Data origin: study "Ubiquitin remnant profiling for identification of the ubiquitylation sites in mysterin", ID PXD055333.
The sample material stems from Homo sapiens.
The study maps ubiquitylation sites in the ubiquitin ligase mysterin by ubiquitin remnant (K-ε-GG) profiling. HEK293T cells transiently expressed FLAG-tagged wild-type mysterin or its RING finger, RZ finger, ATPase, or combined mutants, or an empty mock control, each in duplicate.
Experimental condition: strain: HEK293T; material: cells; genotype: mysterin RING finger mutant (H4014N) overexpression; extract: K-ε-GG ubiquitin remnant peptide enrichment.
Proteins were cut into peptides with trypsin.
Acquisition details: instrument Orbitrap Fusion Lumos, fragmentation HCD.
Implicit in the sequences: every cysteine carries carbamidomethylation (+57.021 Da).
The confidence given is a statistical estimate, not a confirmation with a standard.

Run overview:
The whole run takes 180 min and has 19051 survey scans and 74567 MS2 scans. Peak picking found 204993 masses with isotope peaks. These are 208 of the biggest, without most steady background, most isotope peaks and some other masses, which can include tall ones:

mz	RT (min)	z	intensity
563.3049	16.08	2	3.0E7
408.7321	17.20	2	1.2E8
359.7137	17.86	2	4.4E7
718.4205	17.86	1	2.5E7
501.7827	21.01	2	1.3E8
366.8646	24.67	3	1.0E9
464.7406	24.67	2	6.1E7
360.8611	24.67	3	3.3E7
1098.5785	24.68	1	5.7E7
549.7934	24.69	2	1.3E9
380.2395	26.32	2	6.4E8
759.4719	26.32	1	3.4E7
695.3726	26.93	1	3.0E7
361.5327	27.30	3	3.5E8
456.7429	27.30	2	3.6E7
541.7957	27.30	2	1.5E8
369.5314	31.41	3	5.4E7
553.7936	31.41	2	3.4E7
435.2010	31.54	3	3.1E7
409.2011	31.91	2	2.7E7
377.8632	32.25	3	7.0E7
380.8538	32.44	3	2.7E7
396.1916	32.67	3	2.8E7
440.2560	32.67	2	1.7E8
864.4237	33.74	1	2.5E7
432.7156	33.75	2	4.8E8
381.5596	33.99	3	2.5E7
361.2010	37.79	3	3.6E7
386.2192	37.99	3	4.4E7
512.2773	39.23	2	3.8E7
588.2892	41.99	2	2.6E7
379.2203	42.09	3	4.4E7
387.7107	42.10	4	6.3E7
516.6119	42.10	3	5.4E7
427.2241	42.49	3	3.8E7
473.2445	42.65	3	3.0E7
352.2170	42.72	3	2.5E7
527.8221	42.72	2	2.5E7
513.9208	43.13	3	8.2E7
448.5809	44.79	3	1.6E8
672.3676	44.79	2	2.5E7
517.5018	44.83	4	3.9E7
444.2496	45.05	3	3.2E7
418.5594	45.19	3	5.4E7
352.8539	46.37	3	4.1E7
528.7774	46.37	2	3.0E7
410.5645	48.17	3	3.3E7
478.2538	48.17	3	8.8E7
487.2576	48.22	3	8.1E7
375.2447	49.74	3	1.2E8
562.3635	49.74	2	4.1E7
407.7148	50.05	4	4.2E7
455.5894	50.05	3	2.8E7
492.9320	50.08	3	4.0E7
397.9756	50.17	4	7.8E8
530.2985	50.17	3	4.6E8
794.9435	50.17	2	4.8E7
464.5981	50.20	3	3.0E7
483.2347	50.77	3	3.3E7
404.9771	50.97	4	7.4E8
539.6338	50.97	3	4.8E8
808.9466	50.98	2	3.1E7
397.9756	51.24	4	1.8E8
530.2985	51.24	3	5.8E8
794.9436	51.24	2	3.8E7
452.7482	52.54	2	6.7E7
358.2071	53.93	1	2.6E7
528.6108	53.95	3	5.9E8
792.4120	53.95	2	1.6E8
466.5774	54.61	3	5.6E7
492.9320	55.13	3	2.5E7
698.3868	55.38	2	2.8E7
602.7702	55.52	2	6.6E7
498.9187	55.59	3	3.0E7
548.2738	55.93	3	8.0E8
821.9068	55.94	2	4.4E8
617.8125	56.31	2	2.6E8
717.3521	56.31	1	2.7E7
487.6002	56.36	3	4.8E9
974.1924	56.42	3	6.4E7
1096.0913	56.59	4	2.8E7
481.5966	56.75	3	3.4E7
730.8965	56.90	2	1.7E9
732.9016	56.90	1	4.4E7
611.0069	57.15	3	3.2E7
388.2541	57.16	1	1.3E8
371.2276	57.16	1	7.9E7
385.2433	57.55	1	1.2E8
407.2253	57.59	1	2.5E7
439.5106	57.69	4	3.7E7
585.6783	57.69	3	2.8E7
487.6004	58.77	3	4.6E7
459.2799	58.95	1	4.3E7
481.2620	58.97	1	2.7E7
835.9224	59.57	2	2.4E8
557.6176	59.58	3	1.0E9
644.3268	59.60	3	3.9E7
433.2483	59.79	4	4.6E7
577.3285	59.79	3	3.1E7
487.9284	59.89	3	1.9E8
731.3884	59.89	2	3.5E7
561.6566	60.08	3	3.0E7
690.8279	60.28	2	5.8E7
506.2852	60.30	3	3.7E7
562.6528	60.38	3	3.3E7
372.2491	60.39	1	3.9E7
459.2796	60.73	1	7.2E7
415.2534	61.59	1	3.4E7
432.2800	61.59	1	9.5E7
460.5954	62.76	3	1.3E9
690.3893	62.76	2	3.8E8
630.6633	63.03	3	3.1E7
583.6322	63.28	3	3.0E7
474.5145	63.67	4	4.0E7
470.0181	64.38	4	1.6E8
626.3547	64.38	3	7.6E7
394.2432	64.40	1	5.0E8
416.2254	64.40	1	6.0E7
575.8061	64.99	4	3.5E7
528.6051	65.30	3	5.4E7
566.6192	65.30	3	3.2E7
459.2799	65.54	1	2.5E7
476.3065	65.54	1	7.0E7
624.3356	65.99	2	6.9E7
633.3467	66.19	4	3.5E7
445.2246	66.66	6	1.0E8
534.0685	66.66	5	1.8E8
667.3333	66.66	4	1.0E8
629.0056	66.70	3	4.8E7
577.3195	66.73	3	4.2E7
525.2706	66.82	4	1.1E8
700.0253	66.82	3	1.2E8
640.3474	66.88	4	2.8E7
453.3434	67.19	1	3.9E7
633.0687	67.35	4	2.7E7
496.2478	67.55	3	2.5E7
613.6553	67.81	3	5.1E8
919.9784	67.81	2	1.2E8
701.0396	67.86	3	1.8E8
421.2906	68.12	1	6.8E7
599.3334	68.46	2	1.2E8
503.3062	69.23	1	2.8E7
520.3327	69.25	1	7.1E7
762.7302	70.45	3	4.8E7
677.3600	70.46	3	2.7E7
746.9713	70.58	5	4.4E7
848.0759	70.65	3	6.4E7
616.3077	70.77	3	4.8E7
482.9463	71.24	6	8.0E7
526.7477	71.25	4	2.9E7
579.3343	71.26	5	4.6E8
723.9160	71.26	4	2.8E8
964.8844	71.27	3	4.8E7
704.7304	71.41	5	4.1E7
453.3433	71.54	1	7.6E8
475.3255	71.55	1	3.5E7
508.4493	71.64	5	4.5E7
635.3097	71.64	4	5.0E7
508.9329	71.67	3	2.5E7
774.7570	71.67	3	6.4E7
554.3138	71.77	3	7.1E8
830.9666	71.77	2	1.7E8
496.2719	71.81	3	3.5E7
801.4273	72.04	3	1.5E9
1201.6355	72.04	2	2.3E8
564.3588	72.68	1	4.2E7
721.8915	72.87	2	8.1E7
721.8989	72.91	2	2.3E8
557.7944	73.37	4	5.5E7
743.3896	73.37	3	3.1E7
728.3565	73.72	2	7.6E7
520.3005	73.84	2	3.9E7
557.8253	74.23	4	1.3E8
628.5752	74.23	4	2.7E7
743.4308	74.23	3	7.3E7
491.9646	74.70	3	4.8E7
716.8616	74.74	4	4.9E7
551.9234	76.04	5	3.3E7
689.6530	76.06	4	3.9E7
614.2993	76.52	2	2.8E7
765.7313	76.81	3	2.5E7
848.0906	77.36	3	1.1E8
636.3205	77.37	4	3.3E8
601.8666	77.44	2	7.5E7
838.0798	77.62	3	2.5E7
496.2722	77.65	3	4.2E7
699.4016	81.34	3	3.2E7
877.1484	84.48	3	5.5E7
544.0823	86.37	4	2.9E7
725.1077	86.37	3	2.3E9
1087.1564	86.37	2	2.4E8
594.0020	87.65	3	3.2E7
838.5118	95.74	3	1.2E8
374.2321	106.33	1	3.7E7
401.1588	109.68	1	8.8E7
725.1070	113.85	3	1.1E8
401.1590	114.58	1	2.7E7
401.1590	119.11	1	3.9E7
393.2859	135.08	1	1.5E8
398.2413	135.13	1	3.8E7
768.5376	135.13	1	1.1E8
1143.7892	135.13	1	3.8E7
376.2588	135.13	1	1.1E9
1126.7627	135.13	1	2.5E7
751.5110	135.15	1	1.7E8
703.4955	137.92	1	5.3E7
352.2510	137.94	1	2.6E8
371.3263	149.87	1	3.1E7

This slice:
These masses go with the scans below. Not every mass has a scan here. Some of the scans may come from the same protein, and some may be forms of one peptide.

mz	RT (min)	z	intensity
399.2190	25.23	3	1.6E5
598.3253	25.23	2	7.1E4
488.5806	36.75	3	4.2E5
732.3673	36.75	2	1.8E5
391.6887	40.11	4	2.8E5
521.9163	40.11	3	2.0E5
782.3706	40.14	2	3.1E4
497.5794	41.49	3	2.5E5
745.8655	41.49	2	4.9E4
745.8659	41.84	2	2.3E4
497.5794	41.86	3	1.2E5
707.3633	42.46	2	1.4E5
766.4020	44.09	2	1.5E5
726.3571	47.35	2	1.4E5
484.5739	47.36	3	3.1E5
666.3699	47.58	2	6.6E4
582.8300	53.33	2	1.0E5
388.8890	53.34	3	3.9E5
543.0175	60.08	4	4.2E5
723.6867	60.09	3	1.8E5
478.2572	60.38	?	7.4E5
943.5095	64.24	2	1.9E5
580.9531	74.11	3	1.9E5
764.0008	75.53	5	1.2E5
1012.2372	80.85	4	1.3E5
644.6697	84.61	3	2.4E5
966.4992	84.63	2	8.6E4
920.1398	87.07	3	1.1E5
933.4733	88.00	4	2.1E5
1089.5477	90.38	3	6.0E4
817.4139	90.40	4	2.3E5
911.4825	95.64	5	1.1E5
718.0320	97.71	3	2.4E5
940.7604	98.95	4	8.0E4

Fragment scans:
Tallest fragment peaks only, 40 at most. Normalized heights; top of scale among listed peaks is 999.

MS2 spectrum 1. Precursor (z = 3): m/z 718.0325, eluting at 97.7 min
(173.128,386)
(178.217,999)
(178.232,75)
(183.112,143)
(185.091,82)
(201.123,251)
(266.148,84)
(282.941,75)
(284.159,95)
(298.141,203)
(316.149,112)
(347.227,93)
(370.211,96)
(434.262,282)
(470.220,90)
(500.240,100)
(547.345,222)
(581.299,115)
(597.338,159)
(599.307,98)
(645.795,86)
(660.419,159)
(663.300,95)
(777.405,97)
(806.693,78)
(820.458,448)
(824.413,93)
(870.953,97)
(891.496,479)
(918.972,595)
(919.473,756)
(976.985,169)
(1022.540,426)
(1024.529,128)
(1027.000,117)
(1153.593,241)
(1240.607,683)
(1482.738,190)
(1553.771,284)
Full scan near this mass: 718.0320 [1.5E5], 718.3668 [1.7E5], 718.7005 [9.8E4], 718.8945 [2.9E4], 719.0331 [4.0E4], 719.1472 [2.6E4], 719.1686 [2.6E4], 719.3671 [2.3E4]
Suggested sequence: VTDPSVAK[GG]SMMACLLSSLK
Estimated probability: 99%
Other candidates: none close
Protein: Protein O-GlcNAcase (OGA, O60502)
Annotated peaks:
mz,ion
919.47,y16^2 M+1
1240.61,y11
918.97,y16^2
891.50,y8
820.46,y7
1022.54,y9
173.13,a2
1553.77,y13
434.26,y4
201.12,b2
1153.59,y10
547.35,y5
298.14,b3-H2O
1482.74,y12
597.34,internal-PSVAK[GG]
660.42,y6
183.11,b2-H2O
1027.00,y18^2
581.30,b6-H2O
316.15,b3
500.24,b5
599.31,b6
777.41,y13^2
284.16,internal-PSV
347.23,y3
266.15,internal-PSV-H2O
185.09,internal-PS

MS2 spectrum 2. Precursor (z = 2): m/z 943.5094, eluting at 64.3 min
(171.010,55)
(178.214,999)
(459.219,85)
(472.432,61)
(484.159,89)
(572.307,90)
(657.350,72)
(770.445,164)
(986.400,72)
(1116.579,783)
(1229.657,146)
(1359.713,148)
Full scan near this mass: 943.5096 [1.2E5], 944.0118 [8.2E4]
Suggested sequence: VVSK[GG]EIPVESIEEVSK
Estimated probability: 60%
Other candidates: none close
Protein: Protein O-GlcNAcase (OGA, O60502), if the peptide is right
Annotated peaks:
mz,ion
1116.58,y10
770.45,b6
1229.66,y11
572.31,internal-SK[GG]EI
459.22,internal-SK[GG]E
657.35,b5

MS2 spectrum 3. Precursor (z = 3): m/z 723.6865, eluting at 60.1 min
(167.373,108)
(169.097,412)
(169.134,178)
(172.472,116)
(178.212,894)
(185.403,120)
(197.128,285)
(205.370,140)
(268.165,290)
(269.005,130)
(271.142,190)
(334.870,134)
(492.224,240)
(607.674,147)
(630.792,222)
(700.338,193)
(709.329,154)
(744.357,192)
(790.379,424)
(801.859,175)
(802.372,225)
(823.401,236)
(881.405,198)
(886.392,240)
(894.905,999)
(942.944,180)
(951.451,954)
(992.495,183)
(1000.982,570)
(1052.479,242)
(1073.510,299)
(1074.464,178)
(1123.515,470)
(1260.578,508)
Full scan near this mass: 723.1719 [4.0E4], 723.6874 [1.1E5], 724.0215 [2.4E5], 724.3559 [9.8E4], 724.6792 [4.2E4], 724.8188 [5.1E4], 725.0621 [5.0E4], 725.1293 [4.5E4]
Suggested sequence: APVIWDNIHANDYDQK[GG]R
Estimated probability: 99%
Other candidates: none close
Protein: Protein O-GlcNAcase (OGA, O60502)
Annotated peaks:
mz,ion
894.91,y13^2
951.45,y14^2
1000.98,y15^2
1260.58,y9
1123.52,y8
169.10,b2
268.17,b3
197.13,internal-PV
1052.48,y7
886.39,y13-NH3^2
823.40,y5
630.79,y9^2
744.36,y11^2
942.94,y14-NH3^2
169.13,internal-PV-CO
801.86,y12^2

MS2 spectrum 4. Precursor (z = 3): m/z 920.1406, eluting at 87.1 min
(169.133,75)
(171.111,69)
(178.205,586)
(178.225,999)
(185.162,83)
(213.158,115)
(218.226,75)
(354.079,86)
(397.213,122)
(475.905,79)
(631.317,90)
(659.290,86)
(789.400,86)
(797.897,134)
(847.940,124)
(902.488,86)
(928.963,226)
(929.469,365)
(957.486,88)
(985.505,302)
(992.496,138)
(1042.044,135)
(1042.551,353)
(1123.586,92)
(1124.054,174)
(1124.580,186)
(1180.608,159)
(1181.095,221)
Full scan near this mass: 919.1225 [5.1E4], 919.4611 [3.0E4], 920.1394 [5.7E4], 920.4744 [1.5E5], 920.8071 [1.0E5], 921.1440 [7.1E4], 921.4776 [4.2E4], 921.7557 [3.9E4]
Suggested sequence: LGDLNYLIYVFPDRPK[GG]DEVYSK
Estimated probability: 75%
Other candidates: LGDLNYLIYVFPDRPKDEVYSK[GG] - 10%
These differ only in where the modification sits.
Protein: Signal transducer and activator of transcription 5B (STAT5B, P51692)
Annotated peaks, taking the likeliest candidate:
mz,ion
929.47,y14^2 M+1
985.51,y15^2
928.96,y14^2
1180.61,y18^2
1042.04,y16^2
797.90,y12^2
397.21,y3
1123.59,y17^2
902.49,b8
789.40,b7
171.11,b2

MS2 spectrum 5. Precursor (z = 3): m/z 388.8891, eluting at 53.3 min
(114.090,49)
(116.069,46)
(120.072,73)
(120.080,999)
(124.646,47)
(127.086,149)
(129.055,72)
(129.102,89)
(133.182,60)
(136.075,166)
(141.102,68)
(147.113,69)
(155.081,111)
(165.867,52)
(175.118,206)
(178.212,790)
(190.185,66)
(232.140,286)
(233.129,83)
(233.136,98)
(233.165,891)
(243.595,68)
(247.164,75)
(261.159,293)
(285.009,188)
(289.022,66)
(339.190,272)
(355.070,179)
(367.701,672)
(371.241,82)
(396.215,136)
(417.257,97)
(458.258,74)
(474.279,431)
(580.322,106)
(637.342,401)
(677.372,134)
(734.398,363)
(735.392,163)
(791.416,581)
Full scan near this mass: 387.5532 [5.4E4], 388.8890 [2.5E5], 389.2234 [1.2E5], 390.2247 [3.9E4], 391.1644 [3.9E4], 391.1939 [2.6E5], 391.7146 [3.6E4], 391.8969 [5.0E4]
Suggested sequence: LFLGPYK[GG]GR
Estimated probability: 99%
Other candidates: none close
Protein: Protein O-GlcNAcase (OGA, O60502)
Annotated peaks:
mz,ion
120.08,F immonium
233.17,a2
367.70,y5^2
791.42,y6
474.28,y3
637.34,y4
734.40,y5
261.16,b2
232.14,y2
175.12,y1
136.08,Y immonium
127.09,internal-GP-CO
396.22,y6^2
155.08,internal-GP
458.26,b7-H2O^2

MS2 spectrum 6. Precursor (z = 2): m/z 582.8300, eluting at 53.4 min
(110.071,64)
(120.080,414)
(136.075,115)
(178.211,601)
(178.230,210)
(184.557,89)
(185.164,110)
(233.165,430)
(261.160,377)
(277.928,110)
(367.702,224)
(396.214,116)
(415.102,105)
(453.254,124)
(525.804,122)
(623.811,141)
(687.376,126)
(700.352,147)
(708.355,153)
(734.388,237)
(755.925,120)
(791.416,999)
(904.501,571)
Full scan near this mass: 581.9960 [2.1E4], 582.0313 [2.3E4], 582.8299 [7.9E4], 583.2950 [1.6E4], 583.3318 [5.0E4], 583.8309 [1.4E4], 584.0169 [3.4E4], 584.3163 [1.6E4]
The same neutral mass as scan 5, at another charge and at about the same time. Recurring here: that scan's b2, y5, y5^2, y6 and y6^2.
Suggested sequence: LFLGPYK[GG]GR
Estimated probability: 90%
Other candidates: none close
Protein: Protein O-GlcNAcase (OGA, O60502)
Annotated peaks:
mz,ion
791.42,y6
904.50,y7
233.17,a2
120.08,F immonium
261.16,b2
734.39,y5
367.70,y5^2
396.21,y6^2
136.08,Y immonium

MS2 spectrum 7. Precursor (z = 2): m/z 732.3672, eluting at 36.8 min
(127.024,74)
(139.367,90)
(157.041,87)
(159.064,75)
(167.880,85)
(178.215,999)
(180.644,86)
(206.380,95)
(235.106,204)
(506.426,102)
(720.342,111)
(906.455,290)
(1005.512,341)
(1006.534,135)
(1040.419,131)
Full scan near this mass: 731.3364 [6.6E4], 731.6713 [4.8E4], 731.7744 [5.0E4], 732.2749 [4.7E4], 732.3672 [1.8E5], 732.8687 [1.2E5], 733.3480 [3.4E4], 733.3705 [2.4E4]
Suggested sequence: ANSSVVSVNCK[GG]GK
Estimated probability: 80%
Other candidates: ANSSVVSVNCKGK[GG] - 10%
These differ only in where the modification sits.
Protein: Protein O-GlcNAcase (OGA, O60502)
Annotated peaks, taking the likeliest candidate:
mz,ion
1005.51,y8
906.46,y7
720.34,y5

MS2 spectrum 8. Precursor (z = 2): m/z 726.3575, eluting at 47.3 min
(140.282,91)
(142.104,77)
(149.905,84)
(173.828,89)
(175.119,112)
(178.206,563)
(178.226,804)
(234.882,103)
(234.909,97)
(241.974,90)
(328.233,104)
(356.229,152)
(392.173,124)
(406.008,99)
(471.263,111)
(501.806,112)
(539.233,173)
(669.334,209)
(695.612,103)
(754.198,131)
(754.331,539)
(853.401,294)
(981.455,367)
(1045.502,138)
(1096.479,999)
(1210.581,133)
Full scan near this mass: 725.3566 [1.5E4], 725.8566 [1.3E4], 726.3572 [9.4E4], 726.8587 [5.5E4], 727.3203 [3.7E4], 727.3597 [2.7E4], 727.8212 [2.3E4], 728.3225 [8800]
Suggested sequence: K[GG]LDQVSQFGCR
Estimated probability: 99%
Other candidates: none close
Protein: Protein O-GlcNAcase (OGA, O60502)
Annotated peaks:
mz,ion
1096.48,y9
754.33,y6
981.46,y8
853.40,y7
539.23,y4
356.23,b2
392.17,y3
175.12,y1
471.26,b3
328.23,a2

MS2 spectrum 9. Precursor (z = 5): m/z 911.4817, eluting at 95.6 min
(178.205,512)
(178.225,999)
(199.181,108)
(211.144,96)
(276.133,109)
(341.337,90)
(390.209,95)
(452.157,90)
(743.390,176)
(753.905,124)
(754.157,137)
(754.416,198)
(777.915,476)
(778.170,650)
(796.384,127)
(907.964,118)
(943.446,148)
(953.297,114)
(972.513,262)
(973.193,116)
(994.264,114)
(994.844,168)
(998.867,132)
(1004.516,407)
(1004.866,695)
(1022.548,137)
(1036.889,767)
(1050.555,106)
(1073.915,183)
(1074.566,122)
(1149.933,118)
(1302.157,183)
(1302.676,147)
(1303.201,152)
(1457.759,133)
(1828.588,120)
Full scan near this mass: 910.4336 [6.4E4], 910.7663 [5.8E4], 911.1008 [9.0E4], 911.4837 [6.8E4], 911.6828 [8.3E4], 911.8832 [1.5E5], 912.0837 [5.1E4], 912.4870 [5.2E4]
Suggested sequence: LLPIDGANDLFFQPPPLTPTSK[GG]VYTIRPYFPKDEASVYK isolated at M+1
Estimated probability: 35%
Other candidates: LLPIDGANDLFFQPPPLTPTSKVYTIRPYFPK[GG]DEASVYK isolated at M+1 - 15%; LLPIDGANDLFFQPPPLTPTSKVYTIRPYFPKDEASVYK[GG] isolated at M+1 - 10%
These differ only in where the modification sits.
Protein: Protein O-GlcNAcase (OGA, O60502), if the peptide is right
Annotated peaks, taking the likeliest candidate:
mz,ion
1036.89,y26^3
1004.52,y25^3
1302.16,y21^2
1022.55,b10
1457.76,y24^2
199.18,a2

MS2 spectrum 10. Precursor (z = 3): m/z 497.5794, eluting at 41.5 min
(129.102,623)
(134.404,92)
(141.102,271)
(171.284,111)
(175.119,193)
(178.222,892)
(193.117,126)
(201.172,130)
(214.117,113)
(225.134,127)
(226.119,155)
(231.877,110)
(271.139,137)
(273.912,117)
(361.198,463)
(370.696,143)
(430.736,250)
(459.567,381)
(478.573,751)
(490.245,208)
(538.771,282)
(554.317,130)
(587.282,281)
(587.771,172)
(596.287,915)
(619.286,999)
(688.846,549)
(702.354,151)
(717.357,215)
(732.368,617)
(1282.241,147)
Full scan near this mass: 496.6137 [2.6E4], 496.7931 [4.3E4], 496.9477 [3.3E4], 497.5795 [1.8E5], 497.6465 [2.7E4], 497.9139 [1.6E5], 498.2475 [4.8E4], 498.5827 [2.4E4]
Suggested sequence: GK[GG]DSEKIEEWR
Estimated probability: 99%
Other candidates: none close
Protein: Protein O-GlcNAcase (OGA, O60502)
Annotated peaks:
mz,ion
619.29,y4
596.29,y9^2
478.57,y10^3
732.37,y5
361.20,y2
538.77,y8^2
587.28,y9-H2O^2
430.74,y6^2
717.36,y10^2
490.25,y3
175.12,y1
587.77,y9-NH3^2

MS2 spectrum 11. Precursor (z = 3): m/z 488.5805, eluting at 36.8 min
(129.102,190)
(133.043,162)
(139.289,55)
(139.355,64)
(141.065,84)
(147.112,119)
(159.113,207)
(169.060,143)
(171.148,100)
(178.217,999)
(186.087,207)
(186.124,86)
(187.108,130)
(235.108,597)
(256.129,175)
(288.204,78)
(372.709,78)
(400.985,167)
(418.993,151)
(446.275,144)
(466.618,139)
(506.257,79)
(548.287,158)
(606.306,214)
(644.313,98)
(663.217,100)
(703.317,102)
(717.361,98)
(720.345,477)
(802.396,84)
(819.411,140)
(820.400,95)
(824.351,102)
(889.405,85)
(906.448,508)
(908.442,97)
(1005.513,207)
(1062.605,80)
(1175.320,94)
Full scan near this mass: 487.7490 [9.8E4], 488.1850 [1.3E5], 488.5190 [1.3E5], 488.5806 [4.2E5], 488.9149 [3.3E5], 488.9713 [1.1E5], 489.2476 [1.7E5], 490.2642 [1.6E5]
Suggested sequence: ANSSVVSVNCK[GG]GK
Estimated probability: 99%
Other candidates: none close
Protein: Protein O-GlcNAcase (OGA, O60502)
Annotated peaks:
mz,ion
906.45,y7
720.35,y5
606.31,y4
1005.51,y8
186.09,b2
129.10,y1-H2O
133.04,C(cam) immonium
446.28,y3
169.06,b2-NH3
819.41,y6
187.11,y2-NH3
147.11,y1
703.32,y5-NH3
186.12,y2-H2O
889.41,y7-NH3
802.40,y6-NH3

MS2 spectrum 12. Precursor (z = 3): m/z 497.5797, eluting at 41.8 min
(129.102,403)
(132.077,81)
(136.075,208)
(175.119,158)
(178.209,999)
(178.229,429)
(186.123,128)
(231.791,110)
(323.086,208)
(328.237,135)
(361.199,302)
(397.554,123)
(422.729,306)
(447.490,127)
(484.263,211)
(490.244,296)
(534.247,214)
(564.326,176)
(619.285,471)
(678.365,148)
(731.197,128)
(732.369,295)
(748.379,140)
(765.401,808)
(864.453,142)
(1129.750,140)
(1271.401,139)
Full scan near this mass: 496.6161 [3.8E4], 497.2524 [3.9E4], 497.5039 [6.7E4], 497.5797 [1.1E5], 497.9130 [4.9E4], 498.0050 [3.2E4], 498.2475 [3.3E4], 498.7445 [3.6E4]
The same precursor as scan 10 and at about the same time. A modification may sit on another residue here, which would move the fragments between the two sites. Recurring here: that scan's y1, y2, y3, y4 and y5.
Suggested sequence: GKDSEK[GG]IEEWR
Estimated probability: 90%
Other candidates: GK[GG]DSEKIEEWR - 5%
These differ only in where the modification sits.
Protein: Protein O-GlcNAcase (OGA, O60502)
Annotated peaks, taking the likeliest candidate:
mz,ion
619.29,y4
361.20,y2
490.24,y3
732.37,y5
175.12,y1
186.12,b2

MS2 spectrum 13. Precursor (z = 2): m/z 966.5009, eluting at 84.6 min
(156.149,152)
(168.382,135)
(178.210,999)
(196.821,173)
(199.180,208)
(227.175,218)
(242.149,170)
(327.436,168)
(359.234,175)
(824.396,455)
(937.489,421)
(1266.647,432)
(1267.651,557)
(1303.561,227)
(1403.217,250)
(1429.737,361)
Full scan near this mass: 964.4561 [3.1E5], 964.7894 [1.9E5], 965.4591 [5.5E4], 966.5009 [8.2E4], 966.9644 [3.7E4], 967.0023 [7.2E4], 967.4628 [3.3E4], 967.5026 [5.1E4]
Suggested sequence: ILEFYSK[GG]LGCFEIAK
Estimated probability: 90%
Other candidates: none close
Protein: Protein O-GlcNAcase (OGA, O60502)
Annotated peaks:
mz,ion
1267.65,y10 M+1
824.40,y7
1266.65,y10
937.49,y8
1429.74,y11
227.18,b2
199.18,a2

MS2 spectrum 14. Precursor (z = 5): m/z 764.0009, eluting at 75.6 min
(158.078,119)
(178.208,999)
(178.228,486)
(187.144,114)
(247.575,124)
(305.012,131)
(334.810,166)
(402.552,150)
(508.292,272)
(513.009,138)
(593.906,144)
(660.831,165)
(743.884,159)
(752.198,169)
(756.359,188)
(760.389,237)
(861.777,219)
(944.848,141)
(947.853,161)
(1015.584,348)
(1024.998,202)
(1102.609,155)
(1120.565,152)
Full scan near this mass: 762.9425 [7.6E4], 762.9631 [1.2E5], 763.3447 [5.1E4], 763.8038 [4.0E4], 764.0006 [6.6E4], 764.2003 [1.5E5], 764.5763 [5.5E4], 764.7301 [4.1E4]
Suggested sequence: SHSLSQHTATSSK[GG]KPAFNLSAFGTLSPSLGNSSILK isolated at M+1
Estimated probability: 30%
Other candidates: SHSLSQHTATSSKK[GG]PAFNLSAFGTLSPSLGNSSILK isolated at M+1 - 30%
These differ only in where the modification sits.
Protein: Nuclear pore complex protein Nup153 (NUP153, P49790), if the peptide is right
Annotated peaks, taking the likeliest candidate:
mz,ion
1015.58,y10
508.29,y10^2
760.39,precursor-NH3^5
1102.61,y11
187.14,y3^2

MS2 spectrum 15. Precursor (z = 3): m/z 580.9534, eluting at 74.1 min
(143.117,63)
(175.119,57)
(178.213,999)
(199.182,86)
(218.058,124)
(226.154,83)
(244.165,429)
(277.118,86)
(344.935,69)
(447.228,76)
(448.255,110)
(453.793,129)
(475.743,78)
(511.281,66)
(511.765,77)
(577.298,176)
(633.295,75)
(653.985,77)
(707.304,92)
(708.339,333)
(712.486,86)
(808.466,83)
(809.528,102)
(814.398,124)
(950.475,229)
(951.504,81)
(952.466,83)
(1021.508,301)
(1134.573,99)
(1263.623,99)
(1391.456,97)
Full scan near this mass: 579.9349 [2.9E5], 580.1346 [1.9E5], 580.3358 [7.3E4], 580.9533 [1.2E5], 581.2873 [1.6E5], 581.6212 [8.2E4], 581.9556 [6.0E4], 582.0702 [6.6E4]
Suggested sequence: LGCFEIAK[GG]MEGFPK
Estimated probability: 99%
Other candidates: none close
Protein: Protein O-GlcNAcase (OGA, O60502)
Annotated peaks:
mz,ion
244.17,y2
708.34,y6
1021.51,y8
950.48,y7
577.30,y5
218.06,internal-GC
448.26,y4
277.12,internal-FE
226.15,y2-H2O
475.74,y7^2
143.12,a2

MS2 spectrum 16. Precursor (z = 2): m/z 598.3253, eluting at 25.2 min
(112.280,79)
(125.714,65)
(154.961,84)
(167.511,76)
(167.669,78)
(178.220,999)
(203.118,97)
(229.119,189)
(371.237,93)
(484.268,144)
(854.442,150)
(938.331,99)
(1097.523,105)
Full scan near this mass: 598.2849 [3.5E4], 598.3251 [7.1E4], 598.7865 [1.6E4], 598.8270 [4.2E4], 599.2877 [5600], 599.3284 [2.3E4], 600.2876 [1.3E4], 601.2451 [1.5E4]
Suggested sequence: VELAEK[GG]HQK
Estimated probability: 70%
Other candidates: VELAEKHQK[GG] - 20%
These differ only in where the modification sits.
Protein: Signal transducer and activator of transcription 5B (STAT5B, P51692) (or a close relative)
Annotated peaks, taking the likeliest candidate:
mz,ion
229.12,b2
854.44,y6
484.27,y7^2

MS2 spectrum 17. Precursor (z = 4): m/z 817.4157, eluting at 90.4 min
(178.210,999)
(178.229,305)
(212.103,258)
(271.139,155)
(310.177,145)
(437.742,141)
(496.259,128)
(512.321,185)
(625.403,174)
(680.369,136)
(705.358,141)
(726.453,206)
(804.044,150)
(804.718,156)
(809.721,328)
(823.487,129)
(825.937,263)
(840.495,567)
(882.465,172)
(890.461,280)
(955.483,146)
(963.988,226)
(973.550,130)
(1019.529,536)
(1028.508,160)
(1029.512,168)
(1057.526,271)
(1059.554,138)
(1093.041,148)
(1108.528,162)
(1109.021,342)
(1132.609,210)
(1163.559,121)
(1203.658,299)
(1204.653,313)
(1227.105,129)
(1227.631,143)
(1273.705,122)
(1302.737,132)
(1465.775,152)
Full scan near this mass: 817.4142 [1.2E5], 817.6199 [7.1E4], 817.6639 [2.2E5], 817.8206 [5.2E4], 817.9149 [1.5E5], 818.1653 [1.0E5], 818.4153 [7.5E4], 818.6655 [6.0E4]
Suggested sequence: LK[GG]GVLTNPNCEFEANYVAIHTLATWYK
Estimated probability: 99%
Other candidates: none close
Protein: Protein O-GlcNAcase (OGA, O60502)
Annotated peaks:
mz,ion
840.50,b7
1019.53,y8
1109.02,y18^2 M+1
809.72,y20^3
1204.65,y10 M+1
1203.66,y10
890.46,y15^2
825.94,y14^2
212.10,internal-NP
963.99,y16^2
1132.61,y9
726.45,b6
512.32,b4
625.40,b5
882.47,y7
1108.53,y18^2
1028.51,y17^2
1465.78,y12
955.48,y16-NH3^2
310.18,y2
1302.74,y11
496.26,y3

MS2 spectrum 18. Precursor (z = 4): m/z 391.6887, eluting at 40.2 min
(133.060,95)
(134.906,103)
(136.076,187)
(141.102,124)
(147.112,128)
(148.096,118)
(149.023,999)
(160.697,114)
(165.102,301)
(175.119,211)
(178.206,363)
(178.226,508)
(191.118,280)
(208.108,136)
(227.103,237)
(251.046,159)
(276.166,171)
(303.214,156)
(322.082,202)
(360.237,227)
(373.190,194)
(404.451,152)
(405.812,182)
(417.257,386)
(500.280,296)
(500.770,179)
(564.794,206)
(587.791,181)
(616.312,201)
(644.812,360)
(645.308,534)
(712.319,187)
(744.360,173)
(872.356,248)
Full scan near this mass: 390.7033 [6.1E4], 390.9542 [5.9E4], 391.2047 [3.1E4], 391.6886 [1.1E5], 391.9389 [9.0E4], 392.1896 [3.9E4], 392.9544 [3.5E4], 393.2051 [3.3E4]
Suggested sequence: GAFCEVRPDDK[GG]R
Estimated probability: 99%
Other candidates: none close
Protein: Protein O-GlcNAcase (OGA, O60502)
Annotated peaks:
mz,ion
645.31,y9^2 M+1
417.26,y2
644.81,y9^2
500.28,y7^2
175.12,y1
564.79,y8^2
744.36,y5

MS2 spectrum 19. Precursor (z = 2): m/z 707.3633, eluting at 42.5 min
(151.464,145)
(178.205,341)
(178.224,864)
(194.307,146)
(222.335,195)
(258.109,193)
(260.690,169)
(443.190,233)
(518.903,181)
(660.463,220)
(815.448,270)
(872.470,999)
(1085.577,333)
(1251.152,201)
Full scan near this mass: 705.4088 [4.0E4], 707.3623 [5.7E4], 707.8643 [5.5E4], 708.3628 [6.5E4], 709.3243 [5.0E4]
Suggested sequence: [Acetyl]-ASGAGGVGGGGGGK[GG]IR
Estimated probability: 90%
Other candidates: none close
Protein: Nuclear pore complex protein Nup153 (NUP153, P49790)
Annotated peaks:
mz,ion
872.47,y9
1085.58,y12
815.45,y8
443.19,b6
258.11,b3

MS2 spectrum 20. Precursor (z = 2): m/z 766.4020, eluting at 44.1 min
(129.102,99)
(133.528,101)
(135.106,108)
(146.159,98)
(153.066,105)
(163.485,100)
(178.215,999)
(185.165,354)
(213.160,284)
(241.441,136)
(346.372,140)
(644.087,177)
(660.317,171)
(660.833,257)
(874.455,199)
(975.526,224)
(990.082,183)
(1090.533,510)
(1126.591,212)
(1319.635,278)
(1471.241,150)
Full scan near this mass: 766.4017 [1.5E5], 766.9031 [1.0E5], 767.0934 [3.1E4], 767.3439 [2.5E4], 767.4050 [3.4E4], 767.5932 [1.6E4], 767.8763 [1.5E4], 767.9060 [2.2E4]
Suggested sequence: LVTQDTENELK[GG]K
Estimated probability: 80%
Other candidates: LVTQDTENELKK[GG] - 5%
These differ only in where the modification sits.
Protein: Signal transducer and activator of transcription 5B (STAT5B, P51692) (or a close relative)
Annotated peaks, taking the likeliest candidate:
mz,ion
1090.53,y8
185.17,a2
213.16,b2
1319.64,y10
975.53,y7
874.46,y6
660.32,y10^2
129.10,y1-H2O

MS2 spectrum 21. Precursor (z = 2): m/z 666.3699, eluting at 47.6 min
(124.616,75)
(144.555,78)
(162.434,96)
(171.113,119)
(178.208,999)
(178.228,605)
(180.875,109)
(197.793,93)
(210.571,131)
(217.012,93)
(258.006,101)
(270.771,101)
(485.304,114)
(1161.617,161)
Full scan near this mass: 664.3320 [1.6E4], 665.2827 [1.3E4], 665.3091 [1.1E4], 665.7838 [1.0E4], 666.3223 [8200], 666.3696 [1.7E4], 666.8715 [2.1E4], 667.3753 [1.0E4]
Suggested sequence: AVDGYVK[GG]PQIK
Estimated probability: 60%
Other candidates: none close
Protein: Signal transducer and activator of transcription 5B (STAT5B, P51692) (or a close relative), if the peptide is right
Annotated peaks:
mz,ion
1161.62,y9
171.11,b2
485.30,y4

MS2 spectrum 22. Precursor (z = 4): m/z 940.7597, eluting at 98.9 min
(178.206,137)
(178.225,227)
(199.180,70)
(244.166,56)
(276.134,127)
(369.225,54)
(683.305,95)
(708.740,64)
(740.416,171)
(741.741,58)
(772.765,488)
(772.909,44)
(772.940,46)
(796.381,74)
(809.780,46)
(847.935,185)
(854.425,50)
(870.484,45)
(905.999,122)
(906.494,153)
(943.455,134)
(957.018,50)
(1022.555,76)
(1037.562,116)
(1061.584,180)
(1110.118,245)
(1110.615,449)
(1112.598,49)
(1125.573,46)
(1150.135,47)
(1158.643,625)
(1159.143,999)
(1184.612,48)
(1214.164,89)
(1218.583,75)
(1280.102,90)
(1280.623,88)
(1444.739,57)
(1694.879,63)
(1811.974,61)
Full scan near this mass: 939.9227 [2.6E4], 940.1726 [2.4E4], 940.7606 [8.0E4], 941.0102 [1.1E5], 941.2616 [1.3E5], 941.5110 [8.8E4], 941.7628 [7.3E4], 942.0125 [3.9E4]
Suggested sequence: LLPIDGANDLFFQPPPLTPTSK[GG]VYTIRPYFPK
Estimated probability: 55%
Other candidates: LLPIDGANDLFFQPPPLTPTSKVYTIRPYFPK[GG] - 5%
These differ only in where the modification sits.
Protein: Protein O-GlcNAcase (OGA, O60502), if the peptide is right
Annotated peaks, taking the likeliest candidate:
mz,ion
1159.14,y19^2 M+1
1158.64,y19^2
772.77,y19^3
1110.62,y18^2 M+1
1110.12,y18^2
1061.58,y17^2
740.42,y18^3
906.49,y14^2 M+1
906.00,y14^2
1214.16,y20-NH3^2
1022.56,b10
199.18,a2
1444.74,b13
244.17,y2
1150.14,y19-NH3^2

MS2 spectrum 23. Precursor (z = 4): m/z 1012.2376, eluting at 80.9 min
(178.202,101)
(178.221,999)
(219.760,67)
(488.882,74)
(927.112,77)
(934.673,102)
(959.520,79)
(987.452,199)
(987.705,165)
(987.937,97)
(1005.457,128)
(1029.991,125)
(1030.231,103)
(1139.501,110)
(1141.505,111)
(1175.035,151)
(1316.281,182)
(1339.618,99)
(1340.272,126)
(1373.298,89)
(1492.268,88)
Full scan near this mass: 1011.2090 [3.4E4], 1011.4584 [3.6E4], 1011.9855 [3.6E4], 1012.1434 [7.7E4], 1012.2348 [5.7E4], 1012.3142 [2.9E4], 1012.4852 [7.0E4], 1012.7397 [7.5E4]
Suggested sequence: unknown

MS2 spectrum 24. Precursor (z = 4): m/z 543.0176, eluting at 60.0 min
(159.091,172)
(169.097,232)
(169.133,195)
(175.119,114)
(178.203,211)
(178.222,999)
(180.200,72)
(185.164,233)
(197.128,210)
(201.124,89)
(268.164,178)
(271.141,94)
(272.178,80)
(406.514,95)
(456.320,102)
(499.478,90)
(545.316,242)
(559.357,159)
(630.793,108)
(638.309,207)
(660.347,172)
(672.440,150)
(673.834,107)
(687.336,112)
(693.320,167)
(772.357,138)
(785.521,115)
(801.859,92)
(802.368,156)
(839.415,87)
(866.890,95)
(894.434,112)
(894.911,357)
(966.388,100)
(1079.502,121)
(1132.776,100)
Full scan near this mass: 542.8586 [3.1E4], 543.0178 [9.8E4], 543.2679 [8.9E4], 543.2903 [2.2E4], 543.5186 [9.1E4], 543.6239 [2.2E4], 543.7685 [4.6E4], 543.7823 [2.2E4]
Same neutral mass as scan 3, at another charge and at about the same time. Recurring here: scan 3's b2, b3, y9^2, y12^2 and y13^2.
Suggested sequence: APVIWDNIHANDYDQK[GG]R
Estimated probability: 99%
Other candidates: none close
Protein: Protein O-GlcNAcase (OGA, O60502)
Annotated peaks:
mz,ion
894.91,y13^2
545.32,y3
169.10,b2
268.16,b3
159.09,W immonium
660.35,y4
175.12,y1
687.34,y10^2
630.79,y9^2
673.83,b12^2
801.86,y12^2

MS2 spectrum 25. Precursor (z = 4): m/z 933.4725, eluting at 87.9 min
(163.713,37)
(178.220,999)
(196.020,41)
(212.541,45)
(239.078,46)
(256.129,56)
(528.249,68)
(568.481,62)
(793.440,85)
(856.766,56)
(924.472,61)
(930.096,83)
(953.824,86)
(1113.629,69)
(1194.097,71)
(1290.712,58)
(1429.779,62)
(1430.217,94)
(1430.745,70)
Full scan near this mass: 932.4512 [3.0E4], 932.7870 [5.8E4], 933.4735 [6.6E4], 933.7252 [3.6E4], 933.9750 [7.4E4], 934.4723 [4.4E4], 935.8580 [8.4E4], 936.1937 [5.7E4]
Suggested sequence: not identified

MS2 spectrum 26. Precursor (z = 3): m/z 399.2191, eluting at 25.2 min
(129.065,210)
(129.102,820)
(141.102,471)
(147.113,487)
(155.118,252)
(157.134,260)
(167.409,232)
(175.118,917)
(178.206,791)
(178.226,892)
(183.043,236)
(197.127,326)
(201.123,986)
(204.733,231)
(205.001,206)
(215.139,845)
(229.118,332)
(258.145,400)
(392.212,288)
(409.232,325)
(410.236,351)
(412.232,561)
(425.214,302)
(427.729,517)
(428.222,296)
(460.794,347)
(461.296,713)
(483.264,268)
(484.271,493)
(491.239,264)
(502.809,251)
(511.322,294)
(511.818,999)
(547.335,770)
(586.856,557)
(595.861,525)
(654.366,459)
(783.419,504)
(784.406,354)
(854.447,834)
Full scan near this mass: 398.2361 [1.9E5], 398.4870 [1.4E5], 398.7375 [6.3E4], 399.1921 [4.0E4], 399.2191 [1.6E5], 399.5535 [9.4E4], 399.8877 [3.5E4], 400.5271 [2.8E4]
Suggested sequence: VELAEK[GG]HQK
Estimated probability: 99%
Other candidates: none close
Protein: Signal transducer and activator of transcription 5B (STAT5B, P51692) (or a close relative)
Annotated peaks:
mz,ion
201.12,a2
854.45,y6
129.10,y1-H2O
412.23,y3
427.73,y6^2
783.42,y5
484.27,y7^2
147.11,y1
654.37,y4
258.15,y2-NH3
784.41,b6
229.12,b2
392.21,y5^2

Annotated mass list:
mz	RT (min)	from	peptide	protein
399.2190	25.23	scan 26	VELAEK[GG]HQK	STAT5B (or a close relative)
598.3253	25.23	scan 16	VELAEK[GG]HQK (site uncertain)	STAT5B (or a close relative)
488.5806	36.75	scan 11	ANSSVVSVNCK[GG]GK	OGA
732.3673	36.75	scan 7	ANSSVVSVNCK[GG]GK (site uncertain)	OGA
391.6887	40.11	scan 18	GAFCEVRPDDK[GG]R	OGA
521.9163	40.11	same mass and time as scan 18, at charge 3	GAFCEVRPDDK[GG]R	OGA
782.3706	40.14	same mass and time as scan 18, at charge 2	GAFCEVRPDDK[GG]R	OGA
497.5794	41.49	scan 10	GK[GG]DSEKIEEWR	OGA
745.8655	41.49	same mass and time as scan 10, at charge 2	GK[GG]DSEKIEEWR	OGA
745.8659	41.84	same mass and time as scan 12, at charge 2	GKDSEK[GG]IEEWR (site uncertain)	OGA
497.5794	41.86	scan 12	GKDSEK[GG]IEEWR (site uncertain)	OGA
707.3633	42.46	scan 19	[Acetyl]-ASGAGGVGGGGGGK[GG]IR	NUP153
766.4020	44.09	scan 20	LVTQDTENELK[GG]K (site uncertain)	STAT5B (or a close relative)
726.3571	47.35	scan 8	K[GG]LDQVSQFGCR	OGA
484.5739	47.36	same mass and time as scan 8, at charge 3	K[GG]LDQVSQFGCR	OGA
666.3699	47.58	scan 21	AVDGYVK[GG]PQIK (uncertain)	STAT5B (or a close relative), if the peptide is right
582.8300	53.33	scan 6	LFLGPYK[GG]GR	OGA
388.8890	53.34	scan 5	LFLGPYK[GG]GR	OGA
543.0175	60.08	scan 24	APVIWDNIHANDYDQK[GG]R	OGA
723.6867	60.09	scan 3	APVIWDNIHANDYDQK[GG]R	OGA
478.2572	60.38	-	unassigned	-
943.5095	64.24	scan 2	VVSK[GG]EIPVESIEEVSK (uncertain)	OGA, if the peptide is right
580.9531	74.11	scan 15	LGCFEIAK[GG]MEGFPK	OGA
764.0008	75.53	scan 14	SHSLSQHTATSSK[GG]KPAFNLSAFGTLSPSLGNSSILK isolated at M+1 (only a guess)	NUP153, if the peptide is right
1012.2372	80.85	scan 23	unassigned	-
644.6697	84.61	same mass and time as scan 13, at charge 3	ILEFYSK[GG]LGCFEIAK	OGA
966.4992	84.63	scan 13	ILEFYSK[GG]LGCFEIAK	OGA
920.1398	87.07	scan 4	LGDLNYLIYVFPDRPK[GG]DEVYSK (site uncertain)	STAT5B
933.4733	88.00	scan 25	unassigned	-
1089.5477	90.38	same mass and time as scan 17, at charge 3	LK[GG]GVLTNPNCEFEANYVAIHTLATWYK	OGA
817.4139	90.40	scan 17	LK[GG]GVLTNPNCEFEANYVAIHTLATWYK	OGA
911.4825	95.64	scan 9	LLPIDGANDLFFQPPPLTPTSK[GG]VYTIRPYFPKDEASVYK isolated at M+1 (only a guess)	OGA, if the peptide is right
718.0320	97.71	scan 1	VTDPSVAK[GG]SMMACLLSSLK	OGA
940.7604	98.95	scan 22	LLPIDGANDLFFQPPPLTPTSK[GG]VYTIRPYFPK (uncertain)	OGA, if the peptide is right

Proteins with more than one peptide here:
- Scans 1, 3, 5, 6, 7, 8, 10, 11, 12, 13, 15, 17, 18 and 24: 10 peptides of Protein O-GlcNAcase (OGA, O60502). These scans cover residues 157-167, 274-299, 307-333, 587-608, 851-869 and 875-907 of its 916 residues. Scans 2, 9 and 22 may belong here too.
- Scans 4, 16, 20 and 26: 3 peptides of Signal transducer and activator of transcription 5B (STAT5B, P51692). These scans cover residues 153-164, 227-235 and 660-681 of its 787 residues. 2 of the peptides could also come from a close relative. Scan 21 may belong here too.